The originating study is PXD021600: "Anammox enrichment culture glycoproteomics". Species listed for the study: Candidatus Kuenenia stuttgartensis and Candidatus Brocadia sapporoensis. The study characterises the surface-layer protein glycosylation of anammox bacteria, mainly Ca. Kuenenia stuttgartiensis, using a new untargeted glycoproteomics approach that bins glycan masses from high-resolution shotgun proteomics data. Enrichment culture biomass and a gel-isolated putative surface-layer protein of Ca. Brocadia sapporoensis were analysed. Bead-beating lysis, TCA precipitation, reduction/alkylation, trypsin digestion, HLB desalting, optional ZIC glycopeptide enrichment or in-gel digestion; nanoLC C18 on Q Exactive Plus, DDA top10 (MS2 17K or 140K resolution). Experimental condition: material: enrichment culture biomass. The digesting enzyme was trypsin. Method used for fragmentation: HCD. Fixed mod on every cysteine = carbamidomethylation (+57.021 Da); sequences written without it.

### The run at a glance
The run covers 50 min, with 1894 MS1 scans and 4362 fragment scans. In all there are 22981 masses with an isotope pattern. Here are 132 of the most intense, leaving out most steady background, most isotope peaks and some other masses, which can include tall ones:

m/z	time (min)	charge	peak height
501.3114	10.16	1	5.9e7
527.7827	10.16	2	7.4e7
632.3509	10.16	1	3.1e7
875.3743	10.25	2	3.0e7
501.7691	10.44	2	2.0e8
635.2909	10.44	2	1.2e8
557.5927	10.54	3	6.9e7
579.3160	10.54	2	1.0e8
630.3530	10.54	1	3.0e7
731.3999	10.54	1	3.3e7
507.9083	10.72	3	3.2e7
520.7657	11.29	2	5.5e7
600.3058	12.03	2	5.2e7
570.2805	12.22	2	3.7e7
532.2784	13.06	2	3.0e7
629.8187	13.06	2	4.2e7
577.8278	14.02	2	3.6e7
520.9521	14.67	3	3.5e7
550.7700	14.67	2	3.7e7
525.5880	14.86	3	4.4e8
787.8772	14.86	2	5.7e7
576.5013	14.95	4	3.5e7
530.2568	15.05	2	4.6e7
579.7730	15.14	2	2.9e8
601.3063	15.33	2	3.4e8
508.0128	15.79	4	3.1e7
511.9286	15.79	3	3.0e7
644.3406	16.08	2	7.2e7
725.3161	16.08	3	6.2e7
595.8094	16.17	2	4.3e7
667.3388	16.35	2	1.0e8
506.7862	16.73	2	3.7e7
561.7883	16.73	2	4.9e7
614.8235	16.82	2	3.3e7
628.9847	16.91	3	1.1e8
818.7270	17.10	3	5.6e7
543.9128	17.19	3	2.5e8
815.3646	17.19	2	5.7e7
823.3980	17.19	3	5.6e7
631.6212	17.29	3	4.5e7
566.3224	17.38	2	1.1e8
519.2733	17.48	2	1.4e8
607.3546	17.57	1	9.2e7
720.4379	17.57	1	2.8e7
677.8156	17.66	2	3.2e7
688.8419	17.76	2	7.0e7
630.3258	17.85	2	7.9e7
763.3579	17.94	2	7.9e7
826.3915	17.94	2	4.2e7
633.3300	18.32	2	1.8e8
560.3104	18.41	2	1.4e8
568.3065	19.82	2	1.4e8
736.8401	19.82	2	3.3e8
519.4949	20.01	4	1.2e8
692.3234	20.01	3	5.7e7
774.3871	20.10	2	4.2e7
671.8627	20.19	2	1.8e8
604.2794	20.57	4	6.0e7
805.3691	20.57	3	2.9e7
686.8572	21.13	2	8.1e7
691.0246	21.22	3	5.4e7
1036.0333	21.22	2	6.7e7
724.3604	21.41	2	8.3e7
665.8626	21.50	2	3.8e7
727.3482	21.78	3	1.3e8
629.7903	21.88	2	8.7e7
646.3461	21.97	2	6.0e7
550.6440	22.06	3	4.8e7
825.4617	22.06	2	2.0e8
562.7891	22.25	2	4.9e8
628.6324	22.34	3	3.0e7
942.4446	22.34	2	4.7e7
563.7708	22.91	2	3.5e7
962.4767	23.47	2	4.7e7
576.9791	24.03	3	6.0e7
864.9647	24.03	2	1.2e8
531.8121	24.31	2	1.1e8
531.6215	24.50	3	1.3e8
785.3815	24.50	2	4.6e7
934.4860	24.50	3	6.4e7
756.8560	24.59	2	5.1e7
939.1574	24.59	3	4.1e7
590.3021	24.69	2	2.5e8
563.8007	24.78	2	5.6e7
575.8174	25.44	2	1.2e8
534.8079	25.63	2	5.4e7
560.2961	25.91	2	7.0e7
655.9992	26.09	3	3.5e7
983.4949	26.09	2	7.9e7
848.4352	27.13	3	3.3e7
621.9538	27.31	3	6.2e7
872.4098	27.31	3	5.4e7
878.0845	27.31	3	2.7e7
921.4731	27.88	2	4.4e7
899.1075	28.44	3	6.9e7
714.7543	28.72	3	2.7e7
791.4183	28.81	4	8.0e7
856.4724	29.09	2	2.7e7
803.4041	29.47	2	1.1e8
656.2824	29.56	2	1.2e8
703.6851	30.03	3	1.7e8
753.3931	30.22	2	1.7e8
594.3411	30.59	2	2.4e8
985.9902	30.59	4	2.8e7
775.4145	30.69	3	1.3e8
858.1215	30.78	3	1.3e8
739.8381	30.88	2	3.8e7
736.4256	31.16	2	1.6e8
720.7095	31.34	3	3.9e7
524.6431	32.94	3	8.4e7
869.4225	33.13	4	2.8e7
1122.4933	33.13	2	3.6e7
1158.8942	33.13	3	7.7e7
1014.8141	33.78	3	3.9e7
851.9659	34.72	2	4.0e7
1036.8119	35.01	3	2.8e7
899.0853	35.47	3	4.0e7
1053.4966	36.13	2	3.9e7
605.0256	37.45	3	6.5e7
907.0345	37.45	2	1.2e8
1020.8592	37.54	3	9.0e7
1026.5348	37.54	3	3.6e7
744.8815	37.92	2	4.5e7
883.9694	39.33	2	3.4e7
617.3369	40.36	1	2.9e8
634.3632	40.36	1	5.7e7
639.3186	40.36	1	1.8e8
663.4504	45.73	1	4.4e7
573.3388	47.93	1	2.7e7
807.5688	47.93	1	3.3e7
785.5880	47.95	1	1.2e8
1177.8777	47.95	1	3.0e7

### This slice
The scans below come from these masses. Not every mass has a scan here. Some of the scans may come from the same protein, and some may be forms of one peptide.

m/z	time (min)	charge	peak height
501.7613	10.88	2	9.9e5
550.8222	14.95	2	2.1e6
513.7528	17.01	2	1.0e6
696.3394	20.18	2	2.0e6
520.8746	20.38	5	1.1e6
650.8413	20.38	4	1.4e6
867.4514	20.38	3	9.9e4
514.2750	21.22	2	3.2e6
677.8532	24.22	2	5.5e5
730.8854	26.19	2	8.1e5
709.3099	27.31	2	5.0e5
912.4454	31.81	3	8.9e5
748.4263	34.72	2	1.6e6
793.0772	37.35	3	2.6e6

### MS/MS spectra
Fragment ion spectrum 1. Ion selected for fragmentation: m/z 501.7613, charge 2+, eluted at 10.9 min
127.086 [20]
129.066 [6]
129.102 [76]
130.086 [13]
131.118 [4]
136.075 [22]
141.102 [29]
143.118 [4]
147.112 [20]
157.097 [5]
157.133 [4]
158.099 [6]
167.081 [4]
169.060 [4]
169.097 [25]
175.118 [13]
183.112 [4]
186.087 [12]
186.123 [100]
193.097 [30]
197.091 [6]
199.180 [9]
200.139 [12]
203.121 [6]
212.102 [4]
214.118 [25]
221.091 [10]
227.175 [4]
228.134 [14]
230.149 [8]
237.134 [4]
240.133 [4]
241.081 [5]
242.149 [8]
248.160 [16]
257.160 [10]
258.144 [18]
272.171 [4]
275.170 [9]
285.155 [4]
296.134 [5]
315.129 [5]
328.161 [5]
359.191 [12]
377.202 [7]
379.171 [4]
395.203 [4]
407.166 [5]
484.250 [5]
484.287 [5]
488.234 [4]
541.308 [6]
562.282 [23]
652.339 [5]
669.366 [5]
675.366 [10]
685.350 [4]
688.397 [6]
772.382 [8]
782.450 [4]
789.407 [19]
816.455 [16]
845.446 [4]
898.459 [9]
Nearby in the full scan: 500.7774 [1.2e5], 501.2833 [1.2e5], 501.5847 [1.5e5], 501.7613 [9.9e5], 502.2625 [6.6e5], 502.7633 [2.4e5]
Proposed sequence: NVNLGQETK (99%)
From: PpiC domain-containing protein (kuste3099, Q1Q1H0, Kuenenia stuttgartiensis)
Annotated peaks: 129.102 [y1-H2O]; 130.086 [y1-NH3]; 147.112 [y1]; 186.123 [a2]; 197.091 [b2-NH3]; 214.118 [b2]; 230.149 [y2-H2O]; 248.160 [y2]; 285.155 [internal NLG]; 315.129 [internal GQE]; 328.161 [b3]; 359.191 [y3-H2O]; 377.202 [y3]; 488.234 [y4-NH3]; 562.282 [y5]; 675.366 [y6]; 772.382 [y7-NH3]; 789.407 [y7]

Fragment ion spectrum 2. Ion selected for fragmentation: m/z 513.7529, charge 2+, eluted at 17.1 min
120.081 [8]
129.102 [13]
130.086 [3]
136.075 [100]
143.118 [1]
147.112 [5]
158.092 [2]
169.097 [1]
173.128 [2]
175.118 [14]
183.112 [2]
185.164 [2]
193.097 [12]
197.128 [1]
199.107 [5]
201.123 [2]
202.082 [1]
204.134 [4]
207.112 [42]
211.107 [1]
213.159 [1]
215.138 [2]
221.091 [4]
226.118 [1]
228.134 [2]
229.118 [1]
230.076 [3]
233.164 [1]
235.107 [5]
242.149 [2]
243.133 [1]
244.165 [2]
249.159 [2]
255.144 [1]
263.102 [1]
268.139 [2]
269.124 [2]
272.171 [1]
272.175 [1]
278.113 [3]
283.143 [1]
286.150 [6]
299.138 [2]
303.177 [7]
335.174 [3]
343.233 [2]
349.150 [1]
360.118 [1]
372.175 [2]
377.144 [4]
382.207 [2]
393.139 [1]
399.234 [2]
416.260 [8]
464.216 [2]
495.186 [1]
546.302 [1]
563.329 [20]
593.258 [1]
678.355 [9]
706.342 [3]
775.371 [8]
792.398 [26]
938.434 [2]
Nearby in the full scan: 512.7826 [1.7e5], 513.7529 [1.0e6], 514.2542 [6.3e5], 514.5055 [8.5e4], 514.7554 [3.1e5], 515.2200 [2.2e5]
Proposed sequence: AYNDFLQR (99%)
From: Uncharacterized protein (kuste2346, Q1Q690, Kuenenia stuttgartiensis)
Annotated peaks: 120.081 [imm F]; 136.075 [imm Y]; 158.092 [y1-NH3]; 175.118 [y1]; 202.082 [internal ND-CO]; 207.112 [a2]; 230.076 [internal ND]; 235.107 [b2]; 242.149 [internal LQ]; 263.102 [internal DF]; 278.113 [internal YN]; 286.150 [y2-NH3]; 303.177 [y2]; 349.150 [b3]; 377.144 [internal NDF]; 393.139 [internal YND]; 399.234 [y3-NH3]; 416.260 [y3]; 546.302 [y4-NH3]; 563.329 [y4]; 678.355 [y5]; 775.371 [y6-NH3]; 792.398 [y6]; 938.434 [y7-NH3]

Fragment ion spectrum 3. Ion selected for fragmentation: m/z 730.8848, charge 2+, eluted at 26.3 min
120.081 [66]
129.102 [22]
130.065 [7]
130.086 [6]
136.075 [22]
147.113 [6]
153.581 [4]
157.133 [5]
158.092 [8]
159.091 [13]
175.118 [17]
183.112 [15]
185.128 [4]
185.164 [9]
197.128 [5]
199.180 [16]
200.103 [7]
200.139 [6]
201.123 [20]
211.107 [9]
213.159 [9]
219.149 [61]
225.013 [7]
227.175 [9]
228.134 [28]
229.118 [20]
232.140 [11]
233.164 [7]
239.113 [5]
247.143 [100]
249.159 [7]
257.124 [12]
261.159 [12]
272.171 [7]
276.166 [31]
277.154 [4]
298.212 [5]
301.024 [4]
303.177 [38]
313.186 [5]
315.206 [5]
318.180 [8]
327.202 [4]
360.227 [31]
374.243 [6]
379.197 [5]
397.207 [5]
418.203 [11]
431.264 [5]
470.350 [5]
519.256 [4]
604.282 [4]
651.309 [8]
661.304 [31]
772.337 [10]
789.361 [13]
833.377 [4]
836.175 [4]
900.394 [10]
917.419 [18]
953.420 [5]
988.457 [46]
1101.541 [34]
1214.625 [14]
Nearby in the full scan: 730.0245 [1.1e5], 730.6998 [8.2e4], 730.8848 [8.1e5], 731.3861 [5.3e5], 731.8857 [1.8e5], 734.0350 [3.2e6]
Proposed sequence: VFLLAQQGWDAGR (99%)
From: Uncharacterized protein (kuste2346, Q1Q690, Kuenenia stuttgartiensis)
Annotated peaks: 120.081 [imm F]; 157.133 [internal LA-CO]; 158.092 [y1-NH3]; 159.091 [imm W]; 175.118 [y1]; 185.128 [internal LA]; 199.180 [internal LL-CO]; 200.103 [internal AQ]; 219.149 [a2]; 227.175 [internal LL]; 232.140 [y2]; 233.164 [internal FL-CO]; 247.143 [b2]; 257.124 [internal QQ]; 261.159 [internal FL]; 298.212 [internal LLA]; 303.177 [y3]; 313.186 [internal LAQ]; 360.227 [b3]; 374.243 [internal FLL]; 418.203 [y4]; 604.282 [y5]; 661.304 [y6]; 772.337 [y7-NH3]; 789.361 [y7]; 900.394 [y8-NH3]; 917.419 [y8]; 988.457 [y9]; 1101.541 [y10]; 1214.625 [y11]

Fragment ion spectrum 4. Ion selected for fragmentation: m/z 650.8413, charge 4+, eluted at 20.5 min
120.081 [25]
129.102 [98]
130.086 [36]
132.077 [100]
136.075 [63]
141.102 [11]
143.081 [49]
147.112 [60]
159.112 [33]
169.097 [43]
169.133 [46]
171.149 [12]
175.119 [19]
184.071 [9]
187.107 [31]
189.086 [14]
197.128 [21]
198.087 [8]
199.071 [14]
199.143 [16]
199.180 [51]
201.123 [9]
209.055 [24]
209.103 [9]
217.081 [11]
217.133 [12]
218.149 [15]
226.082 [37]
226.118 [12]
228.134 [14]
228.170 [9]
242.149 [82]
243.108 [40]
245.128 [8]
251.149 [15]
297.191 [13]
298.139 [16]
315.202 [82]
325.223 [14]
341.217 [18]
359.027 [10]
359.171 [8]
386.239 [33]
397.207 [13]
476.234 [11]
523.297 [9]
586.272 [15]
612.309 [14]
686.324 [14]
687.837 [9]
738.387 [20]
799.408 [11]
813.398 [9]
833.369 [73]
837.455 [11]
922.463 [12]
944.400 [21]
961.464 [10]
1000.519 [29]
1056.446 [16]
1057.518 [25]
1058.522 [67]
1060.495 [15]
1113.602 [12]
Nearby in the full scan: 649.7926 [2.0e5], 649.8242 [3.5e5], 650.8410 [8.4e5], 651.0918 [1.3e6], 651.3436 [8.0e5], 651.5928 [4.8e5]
Proposed sequence: VSEPVKTEFGYHLIYVTNHAPAK (99%)
From: PpiC domain-containing protein (kuste3099, Q1Q1H0, Kuenenia stuttgartiensis)
Annotated peaks: 120.081 [imm F]; 129.102 [y1-H2O]; 130.086 [y1-NH3]; 136.075 [imm Y]; 147.112 [y1]; 159.112 [a2]; 169.097 [b2-H2O]; 187.107 [b2]; 201.123 [y2-NH3]; 218.149 [y2]; 297.191 [y3-H2O]; 298.139 [b3-H2O]; 315.202 [y3]; 325.223 [internal PVK]; 386.239 [y4]; 523.297 [y5]; 687.837 [b12++]; 738.387 [y7]; 837.455 [y8]; 1000.519 [y9]; 1057.518 [b10-NH3]; 1113.602 [y10]

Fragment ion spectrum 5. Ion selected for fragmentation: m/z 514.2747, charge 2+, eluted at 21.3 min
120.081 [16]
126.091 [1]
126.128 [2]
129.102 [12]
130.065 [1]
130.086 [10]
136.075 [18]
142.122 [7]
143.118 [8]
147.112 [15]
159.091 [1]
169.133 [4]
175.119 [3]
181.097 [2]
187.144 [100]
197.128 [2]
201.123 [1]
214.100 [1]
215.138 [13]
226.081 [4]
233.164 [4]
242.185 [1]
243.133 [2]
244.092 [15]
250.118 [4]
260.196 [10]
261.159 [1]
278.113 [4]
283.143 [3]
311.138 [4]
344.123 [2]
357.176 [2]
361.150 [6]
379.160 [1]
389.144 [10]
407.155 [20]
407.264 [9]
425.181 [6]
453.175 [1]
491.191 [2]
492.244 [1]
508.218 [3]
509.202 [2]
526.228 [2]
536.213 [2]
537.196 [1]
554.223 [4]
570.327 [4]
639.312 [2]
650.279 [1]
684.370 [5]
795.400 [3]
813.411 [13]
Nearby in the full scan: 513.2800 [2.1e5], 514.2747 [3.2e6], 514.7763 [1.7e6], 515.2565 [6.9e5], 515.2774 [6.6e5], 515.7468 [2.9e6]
Proposed sequence: TLENYFIK (99%)
From: PpiC domain-containing protein (kuste3099, Q1Q1H0, Kuenenia stuttgartiensis)
Annotated peaks: 120.081 [imm F]; 129.102 [y1-H2O]; 130.086 [y1-NH3]; 136.075 [imm Y]; 147.112 [y1]; 187.144 [a2]; 197.128 [b2-H2O]; 215.138 [b2]; 226.081 [internal EN-H2O]; 233.164 [internal FI-CO]; 242.185 [y2-H2O]; 243.133 [internal LE]; 244.092 [internal EN]; 250.118 [internal NY-CO]; 260.196 [y2]; 261.159 [internal FI]; 278.113 [internal NY]; 283.143 [internal YF-CO]; 311.138 [internal YF]; 357.176 [internal LEN]; 389.144 [internal ENY-H2O]; 407.155 [internal ENY]; 407.264 [y3]; 425.181 [internal NYF]; 554.223 [internal ENYF]; 570.327 [y4]; 684.370 [y5]; 795.400 [y6-H2O]; 813.411 [y6]

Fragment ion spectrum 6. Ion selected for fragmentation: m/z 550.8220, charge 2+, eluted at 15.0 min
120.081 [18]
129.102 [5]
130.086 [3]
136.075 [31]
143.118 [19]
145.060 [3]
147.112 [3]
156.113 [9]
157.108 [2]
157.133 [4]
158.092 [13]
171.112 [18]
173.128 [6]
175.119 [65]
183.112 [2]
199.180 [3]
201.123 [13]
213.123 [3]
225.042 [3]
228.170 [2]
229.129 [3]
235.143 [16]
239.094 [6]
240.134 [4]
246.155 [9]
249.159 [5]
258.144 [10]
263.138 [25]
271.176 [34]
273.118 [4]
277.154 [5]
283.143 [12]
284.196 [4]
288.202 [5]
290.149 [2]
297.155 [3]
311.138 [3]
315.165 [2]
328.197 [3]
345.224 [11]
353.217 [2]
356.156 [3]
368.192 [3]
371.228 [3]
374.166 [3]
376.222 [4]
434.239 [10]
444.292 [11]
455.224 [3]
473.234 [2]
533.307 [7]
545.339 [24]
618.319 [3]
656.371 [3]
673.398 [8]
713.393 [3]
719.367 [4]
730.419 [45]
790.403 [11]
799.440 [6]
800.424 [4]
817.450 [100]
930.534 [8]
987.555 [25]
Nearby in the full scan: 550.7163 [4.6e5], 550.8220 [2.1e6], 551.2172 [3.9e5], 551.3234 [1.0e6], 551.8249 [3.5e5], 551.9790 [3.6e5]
Proposed sequence: LGISGQTVVAR (99%)
From: Small ribosomal subunit protein bS21 (rpsU, Q1PZT1, Kuenenia stuttgartiensis)
Annotated peaks: 143.118 [a2]; 145.060 [internal SG]; 157.108 [y1-H2O]; 158.092 [y1-NH3]; 171.112 [b2]; 173.128 [internal IS-CO]; 175.119 [y1]; 183.112 [internal IS-H2O]; 201.123 [internal IS]; 229.129 [y2-NH3]; 240.134 [internal GIS-H2O]; 246.155 [y2]; 258.144 [internal GIS]; 273.118 [internal SGQ]; 284.196 [b3]; 315.165 [internal GISG]; 328.197 [y3-NH3]; 345.224 [y3]; 353.217 [b4-H2O]; 371.228 [b4]; 374.166 [internal SGQT]; 444.292 [y4]; 545.339 [y5]; 656.371 [y6-NH3]; 673.398 [y6]; 713.393 [y7-NH3]; 730.419 [y7]; 799.440 [y8-H2O]; 800.424 [y8-NH3]; 817.450 [y8]; 930.534 [y9]; 987.555 [y10]

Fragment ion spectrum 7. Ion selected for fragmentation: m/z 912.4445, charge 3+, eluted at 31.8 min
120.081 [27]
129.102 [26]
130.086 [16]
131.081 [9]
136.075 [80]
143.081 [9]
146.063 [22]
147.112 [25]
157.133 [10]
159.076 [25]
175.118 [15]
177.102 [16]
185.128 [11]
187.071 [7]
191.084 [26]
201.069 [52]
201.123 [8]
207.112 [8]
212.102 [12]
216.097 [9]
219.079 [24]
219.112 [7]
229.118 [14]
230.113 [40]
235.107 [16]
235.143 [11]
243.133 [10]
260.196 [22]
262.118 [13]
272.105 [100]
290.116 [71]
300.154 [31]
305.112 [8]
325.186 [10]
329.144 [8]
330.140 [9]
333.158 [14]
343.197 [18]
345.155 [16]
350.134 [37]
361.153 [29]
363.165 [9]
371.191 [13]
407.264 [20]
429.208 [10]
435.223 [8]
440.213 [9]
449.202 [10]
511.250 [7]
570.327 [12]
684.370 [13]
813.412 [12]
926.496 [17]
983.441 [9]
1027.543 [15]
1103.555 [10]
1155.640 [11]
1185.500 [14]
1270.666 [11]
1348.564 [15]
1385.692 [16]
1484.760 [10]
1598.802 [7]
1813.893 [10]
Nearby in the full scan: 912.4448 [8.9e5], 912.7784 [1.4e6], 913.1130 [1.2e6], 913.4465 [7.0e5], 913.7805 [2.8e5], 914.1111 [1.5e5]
Compared with scan 5, the neutral mass is about 1707.78 Da heavier. The peaks in common include that scan's y1, y2, y3, y4, y5 and y6.
Proposed sequence: MSAALDAYVTNNVDDKTLENYFIK (99%)
From: PpiC domain-containing protein (kuste3099, Q1Q1H0, Kuenenia stuttgartiensis)
Annotated peaks: 120.081 [imm F]; 129.102 [y1-H2O]; 130.086 [y1-NH3]; 131.081 [internal SA-CO]; 136.075 [imm Y]; 143.081 [internal AA]; 147.112 [y1]; 157.133 [internal AL-CO]; 159.076 [internal SA]; 185.128 [internal AL]; 187.071 [internal DA]; 191.084 [a2]; 201.069 [b2-H2O]; 201.123 [internal VT]; 207.112 [internal AY-CO]; 212.102 [internal SAA-H2O]; 216.097 [internal TN]; 219.079 [b2]; 229.118 [internal LD]; 230.113 [internal SAA]; 235.107 [internal AY]; 243.133 [internal LE]; 260.196 [y2]; 262.118 [a3]; 272.105 [b3-H2O]; 290.116 [b3]; 300.154 [internal ALD]; 329.144 [internal NVD]; 330.140 [internal TNN]; 333.158 [a4]; 343.197 [internal SAAL]; 350.134 [internal DAY]; 361.153 [b4]; 371.191 [internal AALD]; 407.264 [y3]; 429.208 [internal VTNN]; 435.223 [internal AYVT]; 449.202 [internal DAYV]; 570.327 [y4]; 684.370 [y5]; 813.412 [y6]; 926.496 [y7]; 1027.543 [y8]; 1155.640 [y9]; 1270.666 [y10]; 1385.692 [y11]; 1484.760 [y12]; 1598.802 [y13]; 1813.893 [y15]

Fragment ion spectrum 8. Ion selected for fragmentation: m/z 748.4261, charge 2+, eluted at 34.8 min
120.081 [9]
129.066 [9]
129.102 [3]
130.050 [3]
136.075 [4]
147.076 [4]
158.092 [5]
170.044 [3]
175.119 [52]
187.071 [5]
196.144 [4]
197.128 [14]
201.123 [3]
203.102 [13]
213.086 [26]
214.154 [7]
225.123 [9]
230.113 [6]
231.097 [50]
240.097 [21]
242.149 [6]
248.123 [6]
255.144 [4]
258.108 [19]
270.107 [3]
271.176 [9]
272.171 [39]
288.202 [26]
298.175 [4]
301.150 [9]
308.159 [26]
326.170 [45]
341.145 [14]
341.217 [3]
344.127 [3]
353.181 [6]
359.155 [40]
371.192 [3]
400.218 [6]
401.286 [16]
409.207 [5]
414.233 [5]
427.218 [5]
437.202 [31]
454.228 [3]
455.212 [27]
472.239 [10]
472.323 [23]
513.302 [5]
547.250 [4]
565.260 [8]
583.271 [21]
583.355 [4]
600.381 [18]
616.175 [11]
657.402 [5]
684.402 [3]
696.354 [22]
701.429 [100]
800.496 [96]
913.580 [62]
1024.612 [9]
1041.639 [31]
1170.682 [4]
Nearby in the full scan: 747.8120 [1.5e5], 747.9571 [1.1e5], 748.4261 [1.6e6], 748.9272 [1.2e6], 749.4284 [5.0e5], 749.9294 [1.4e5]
Proposed sequence: (-17.03)-QITEQLVTQAILR (99%)
From: PpiC domain-containing protein (kuste3099, Q1Q1H0, Kuenenia stuttgartiensis)
Annotated peaks: 158.092 [y1-NH3]; 175.119 [y1]; 197.128 [a2]; 201.123 [internal VT]; 203.102 [internal TE-CO]; 213.086 [internal TE-H2O]; 214.154 [internal QL-CO]; 225.123 [b2]; 230.113 [internal TQ]; 231.097 [internal TE]; 240.097 [internal EQ-H2O]; 242.149 [internal QL]; 258.108 [internal EQ]; 271.176 [y2-NH3]; 288.202 [y2]; 298.175 [a3]; 301.150 [internal TQA]; 308.159 [b3-H2O]; 326.170 [b3]; 341.145 [internal TEQ-H2O]; 341.217 [internal QLV]; 353.181 [internal EQL-H2O]; 359.155 [internal TEQ]; 371.192 [internal EQL]; 400.218 [internal VTQA]; 401.286 [y3]; 414.233 [internal TQAI]; 427.218 [a4]; 437.202 [b4-H2O]; 455.212 [b4]; 472.239 [internal ITEQ]; 472.323 [y4]; 565.260 [b5-H2O]; 583.271 [b5]; 583.355 [y5-NH3]; 600.381 [y5]; 684.402 [y6-NH3]; 696.354 [b6]; 701.429 [y6]; 800.496 [y7]; 913.580 [y8]; 1024.612 [y9-NH3]; 1041.639 [y9]; 1170.682 [y10]

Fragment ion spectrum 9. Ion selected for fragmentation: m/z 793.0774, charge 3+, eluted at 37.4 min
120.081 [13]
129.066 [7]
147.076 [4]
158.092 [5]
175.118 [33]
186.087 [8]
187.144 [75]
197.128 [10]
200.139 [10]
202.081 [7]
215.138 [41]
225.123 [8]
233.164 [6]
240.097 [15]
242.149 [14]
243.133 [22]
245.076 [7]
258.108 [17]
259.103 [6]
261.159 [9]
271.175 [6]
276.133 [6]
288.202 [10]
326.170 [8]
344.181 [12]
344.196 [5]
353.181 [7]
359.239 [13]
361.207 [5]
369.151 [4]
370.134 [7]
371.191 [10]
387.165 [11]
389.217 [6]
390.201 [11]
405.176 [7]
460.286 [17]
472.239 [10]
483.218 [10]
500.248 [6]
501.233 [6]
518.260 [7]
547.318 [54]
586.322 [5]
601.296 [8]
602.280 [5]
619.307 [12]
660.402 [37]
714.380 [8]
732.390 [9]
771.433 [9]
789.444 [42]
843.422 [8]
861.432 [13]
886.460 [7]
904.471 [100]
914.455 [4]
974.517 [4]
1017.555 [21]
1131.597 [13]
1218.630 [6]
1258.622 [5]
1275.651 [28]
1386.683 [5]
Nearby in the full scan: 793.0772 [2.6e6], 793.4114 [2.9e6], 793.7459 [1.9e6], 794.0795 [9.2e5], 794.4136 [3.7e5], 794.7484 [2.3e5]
Proposed sequence: TLEQFLEIQGSNIDELSTAIR (99%)
From: PpiC domain-containing protein (kuste3099, Q1Q1H0, Kuenenia stuttgartiensis)
Annotated peaks: 120.081 [imm F]; 158.092 [y1-NH3]; 175.118 [y1]; 186.087 [internal QG]; 187.144 [a2]; 197.128 [b2-H2O]; 202.081 [internal SN]; 215.138 [b2]; 225.123 [internal LE-H2O]; 233.164 [internal FL-CO]; 240.097 [internal EQ-H2O]; 242.149 [internal IQ]; 243.133 [internal LE]; 245.076 [internal DE]; 258.108 [internal EQ]; 259.103 [internal GSN]; 261.159 [internal FL]; 271.175 [y2-NH3]; 276.133 [internal QF]; 288.202 [y2]; 326.170 [b3-H2O]; 344.181 [b3]; 353.181 [internal LEQ-H2O]; 359.239 [y3]; 371.191 [internal LEQ]; 387.165 [internal EQF-H2O]; 389.217 [internal QFL]; 390.201 [internal FLE]; 405.176 [internal EQF]; 460.286 [y4]; 472.239 [b4]; 518.260 [internal LEQF]; 547.318 [y5]; 601.296 [b5-H2O]; 602.280 [b5-NH3]; 619.307 [b5]; 660.402 [y6]; 714.380 [b6-H2O]; 732.390 [b6]; 771.433 [y7-H2O]; 789.444 [y7]; 843.422 [b7-H2O]; 861.432 [b7]; 886.460 [y8-H2O]; 904.471 [y8]; 974.517 [b8]; 1017.555 [y9]; 1131.597 [y10]; 1218.630 [y11]; 1258.622 [y12-NH3]; 1275.651 [y12]; 1386.683 [y13-NH3]

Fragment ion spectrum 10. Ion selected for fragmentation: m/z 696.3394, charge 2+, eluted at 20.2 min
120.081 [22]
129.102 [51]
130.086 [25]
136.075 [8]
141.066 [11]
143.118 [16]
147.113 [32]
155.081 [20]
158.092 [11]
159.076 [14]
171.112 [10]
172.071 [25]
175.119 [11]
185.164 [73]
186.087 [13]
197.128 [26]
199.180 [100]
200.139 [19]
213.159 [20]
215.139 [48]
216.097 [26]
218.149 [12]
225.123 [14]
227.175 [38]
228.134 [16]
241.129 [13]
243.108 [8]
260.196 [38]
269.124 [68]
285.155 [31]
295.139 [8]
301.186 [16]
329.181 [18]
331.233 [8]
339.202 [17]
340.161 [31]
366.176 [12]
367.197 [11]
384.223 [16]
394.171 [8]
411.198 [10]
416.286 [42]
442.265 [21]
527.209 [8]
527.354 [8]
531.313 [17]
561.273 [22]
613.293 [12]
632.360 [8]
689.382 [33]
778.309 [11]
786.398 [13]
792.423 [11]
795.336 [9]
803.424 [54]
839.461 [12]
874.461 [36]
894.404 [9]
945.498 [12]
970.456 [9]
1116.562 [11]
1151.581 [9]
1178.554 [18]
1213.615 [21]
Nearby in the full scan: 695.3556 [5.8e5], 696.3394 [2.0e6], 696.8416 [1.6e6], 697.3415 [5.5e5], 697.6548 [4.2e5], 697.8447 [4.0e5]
Proposed sequence: ELDNGANFAELAK (90%)
From: PpiC domain-containing protein (kuste3099, Q1Q1H0, Kuenenia stuttgartiensis)
Annotated peaks: 120.081 [imm F]; 129.102 [y1-H2O]; 130.086 [y1-NH3]; 147.113 [y1]; 200.139 [y2-H2O]; 215.139 [a2]; 218.149 [y2]; 225.123 [b2-H2O]; 331.233 [y3]; 442.265 [y4-H2O]; 531.313 [y5]; 792.423 [y7]

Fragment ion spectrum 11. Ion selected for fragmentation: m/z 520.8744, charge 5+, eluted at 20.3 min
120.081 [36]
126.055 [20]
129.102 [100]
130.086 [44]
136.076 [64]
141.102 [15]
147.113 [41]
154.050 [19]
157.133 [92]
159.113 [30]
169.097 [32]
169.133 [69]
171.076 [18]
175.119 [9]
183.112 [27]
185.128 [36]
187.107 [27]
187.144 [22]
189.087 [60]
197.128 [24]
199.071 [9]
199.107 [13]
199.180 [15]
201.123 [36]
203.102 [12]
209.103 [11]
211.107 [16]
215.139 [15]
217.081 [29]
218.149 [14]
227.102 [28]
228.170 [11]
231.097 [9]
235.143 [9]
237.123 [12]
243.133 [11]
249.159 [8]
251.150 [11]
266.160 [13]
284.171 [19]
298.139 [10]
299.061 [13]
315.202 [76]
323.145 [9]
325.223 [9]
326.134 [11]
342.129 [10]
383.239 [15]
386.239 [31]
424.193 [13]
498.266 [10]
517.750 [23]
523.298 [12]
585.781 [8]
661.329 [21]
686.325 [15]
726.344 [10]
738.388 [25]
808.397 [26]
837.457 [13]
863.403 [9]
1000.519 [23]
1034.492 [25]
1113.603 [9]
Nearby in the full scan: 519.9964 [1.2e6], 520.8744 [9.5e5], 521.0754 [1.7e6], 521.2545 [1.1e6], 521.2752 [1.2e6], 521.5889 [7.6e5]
The same neutral mass as scan 4, in a different charge state and at about the same time. Shared peaks include that scan's y2, y3, y4, y5, y7, y8, y9 and y10.
Proposed sequence: VSEPVKTEFGYHLIYVTNHAPAK (90%)
From: PpiC domain-containing protein (kuste3099, Q1Q1H0, Kuenenia stuttgartiensis)
Annotated peaks: 120.081 [imm F]; 129.102 [y1-H2O]; 130.086 [y1-NH3]; 136.076 [imm Y]; 147.113 [y1]; 159.113 [a2]; 169.097 [b2-H2O]; 187.107 [b2]; 201.123 [y2-NH3]; 218.149 [y2]; 298.139 [b3-H2O]; 315.202 [y3]; 323.145 [internal NHA]; 325.223 [internal PVK]; 386.239 [y4]; 424.193 [internal TNHA]; 523.298 [y5]; 738.388 [y7]; 837.457 [y8]; 1000.519 [y9]; 1113.603 [y10]

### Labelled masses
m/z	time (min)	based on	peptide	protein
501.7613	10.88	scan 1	NVNLGQETK	PpiC domain-containing protein (Q1Q1H0)
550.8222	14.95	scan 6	LGISGQTVVAR	rpsU
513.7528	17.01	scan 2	AYNDFLQR	Uncharacterized protein (Q1Q690)
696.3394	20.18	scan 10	ELDNGANFAELAK	PpiC domain-containing protein (Q1Q1H0)
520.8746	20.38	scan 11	VSEPVKTEFGYHLIYVTNHAPAK	PpiC domain-containing protein (Q1Q1H0)
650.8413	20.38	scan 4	VSEPVKTEFGYHLIYVTNHAPAK	PpiC domain-containing protein (Q1Q1H0)
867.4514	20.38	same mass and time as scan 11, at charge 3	VSEPVKTEFGYHLIYVTNHAPAK	PpiC domain-containing protein (Q1Q1H0)
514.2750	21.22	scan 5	TLENYFIK	PpiC domain-containing protein (Q1Q1H0)
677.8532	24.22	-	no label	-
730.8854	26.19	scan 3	VFLLAQQGWDAGR	Uncharacterized protein (Q1Q690)
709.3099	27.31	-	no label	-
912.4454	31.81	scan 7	MSAALDAYVTNNVDDKTLENYFIK	PpiC domain-containing protein (Q1Q1H0)
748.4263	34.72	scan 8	(-17.03)-QITEQLVTQAILR	PpiC domain-containing protein (Q1Q1H0)
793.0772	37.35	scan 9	TLEQFLEIQGSNIDELSTAIR	PpiC domain-containing protein (Q1Q1H0)

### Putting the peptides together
- Scans 1, 4, 5, 7, 8, 9, 10 and 11: 7 peptides of PpiC domain-containing protein (kuste3099, Q1Q1H0, Kuenenia stuttgartiensis). These scans cover residues 110-118, 180-192, 228-272, 313-325 and 364-386 of its 424 residues.
- Scans 2 and 3: 2 peptides of Uncharacterized protein (kuste2346, Q1Q690, Kuenenia stuttgartiensis). These scans cover residues 126-133 and 173-185 of its 224 residues.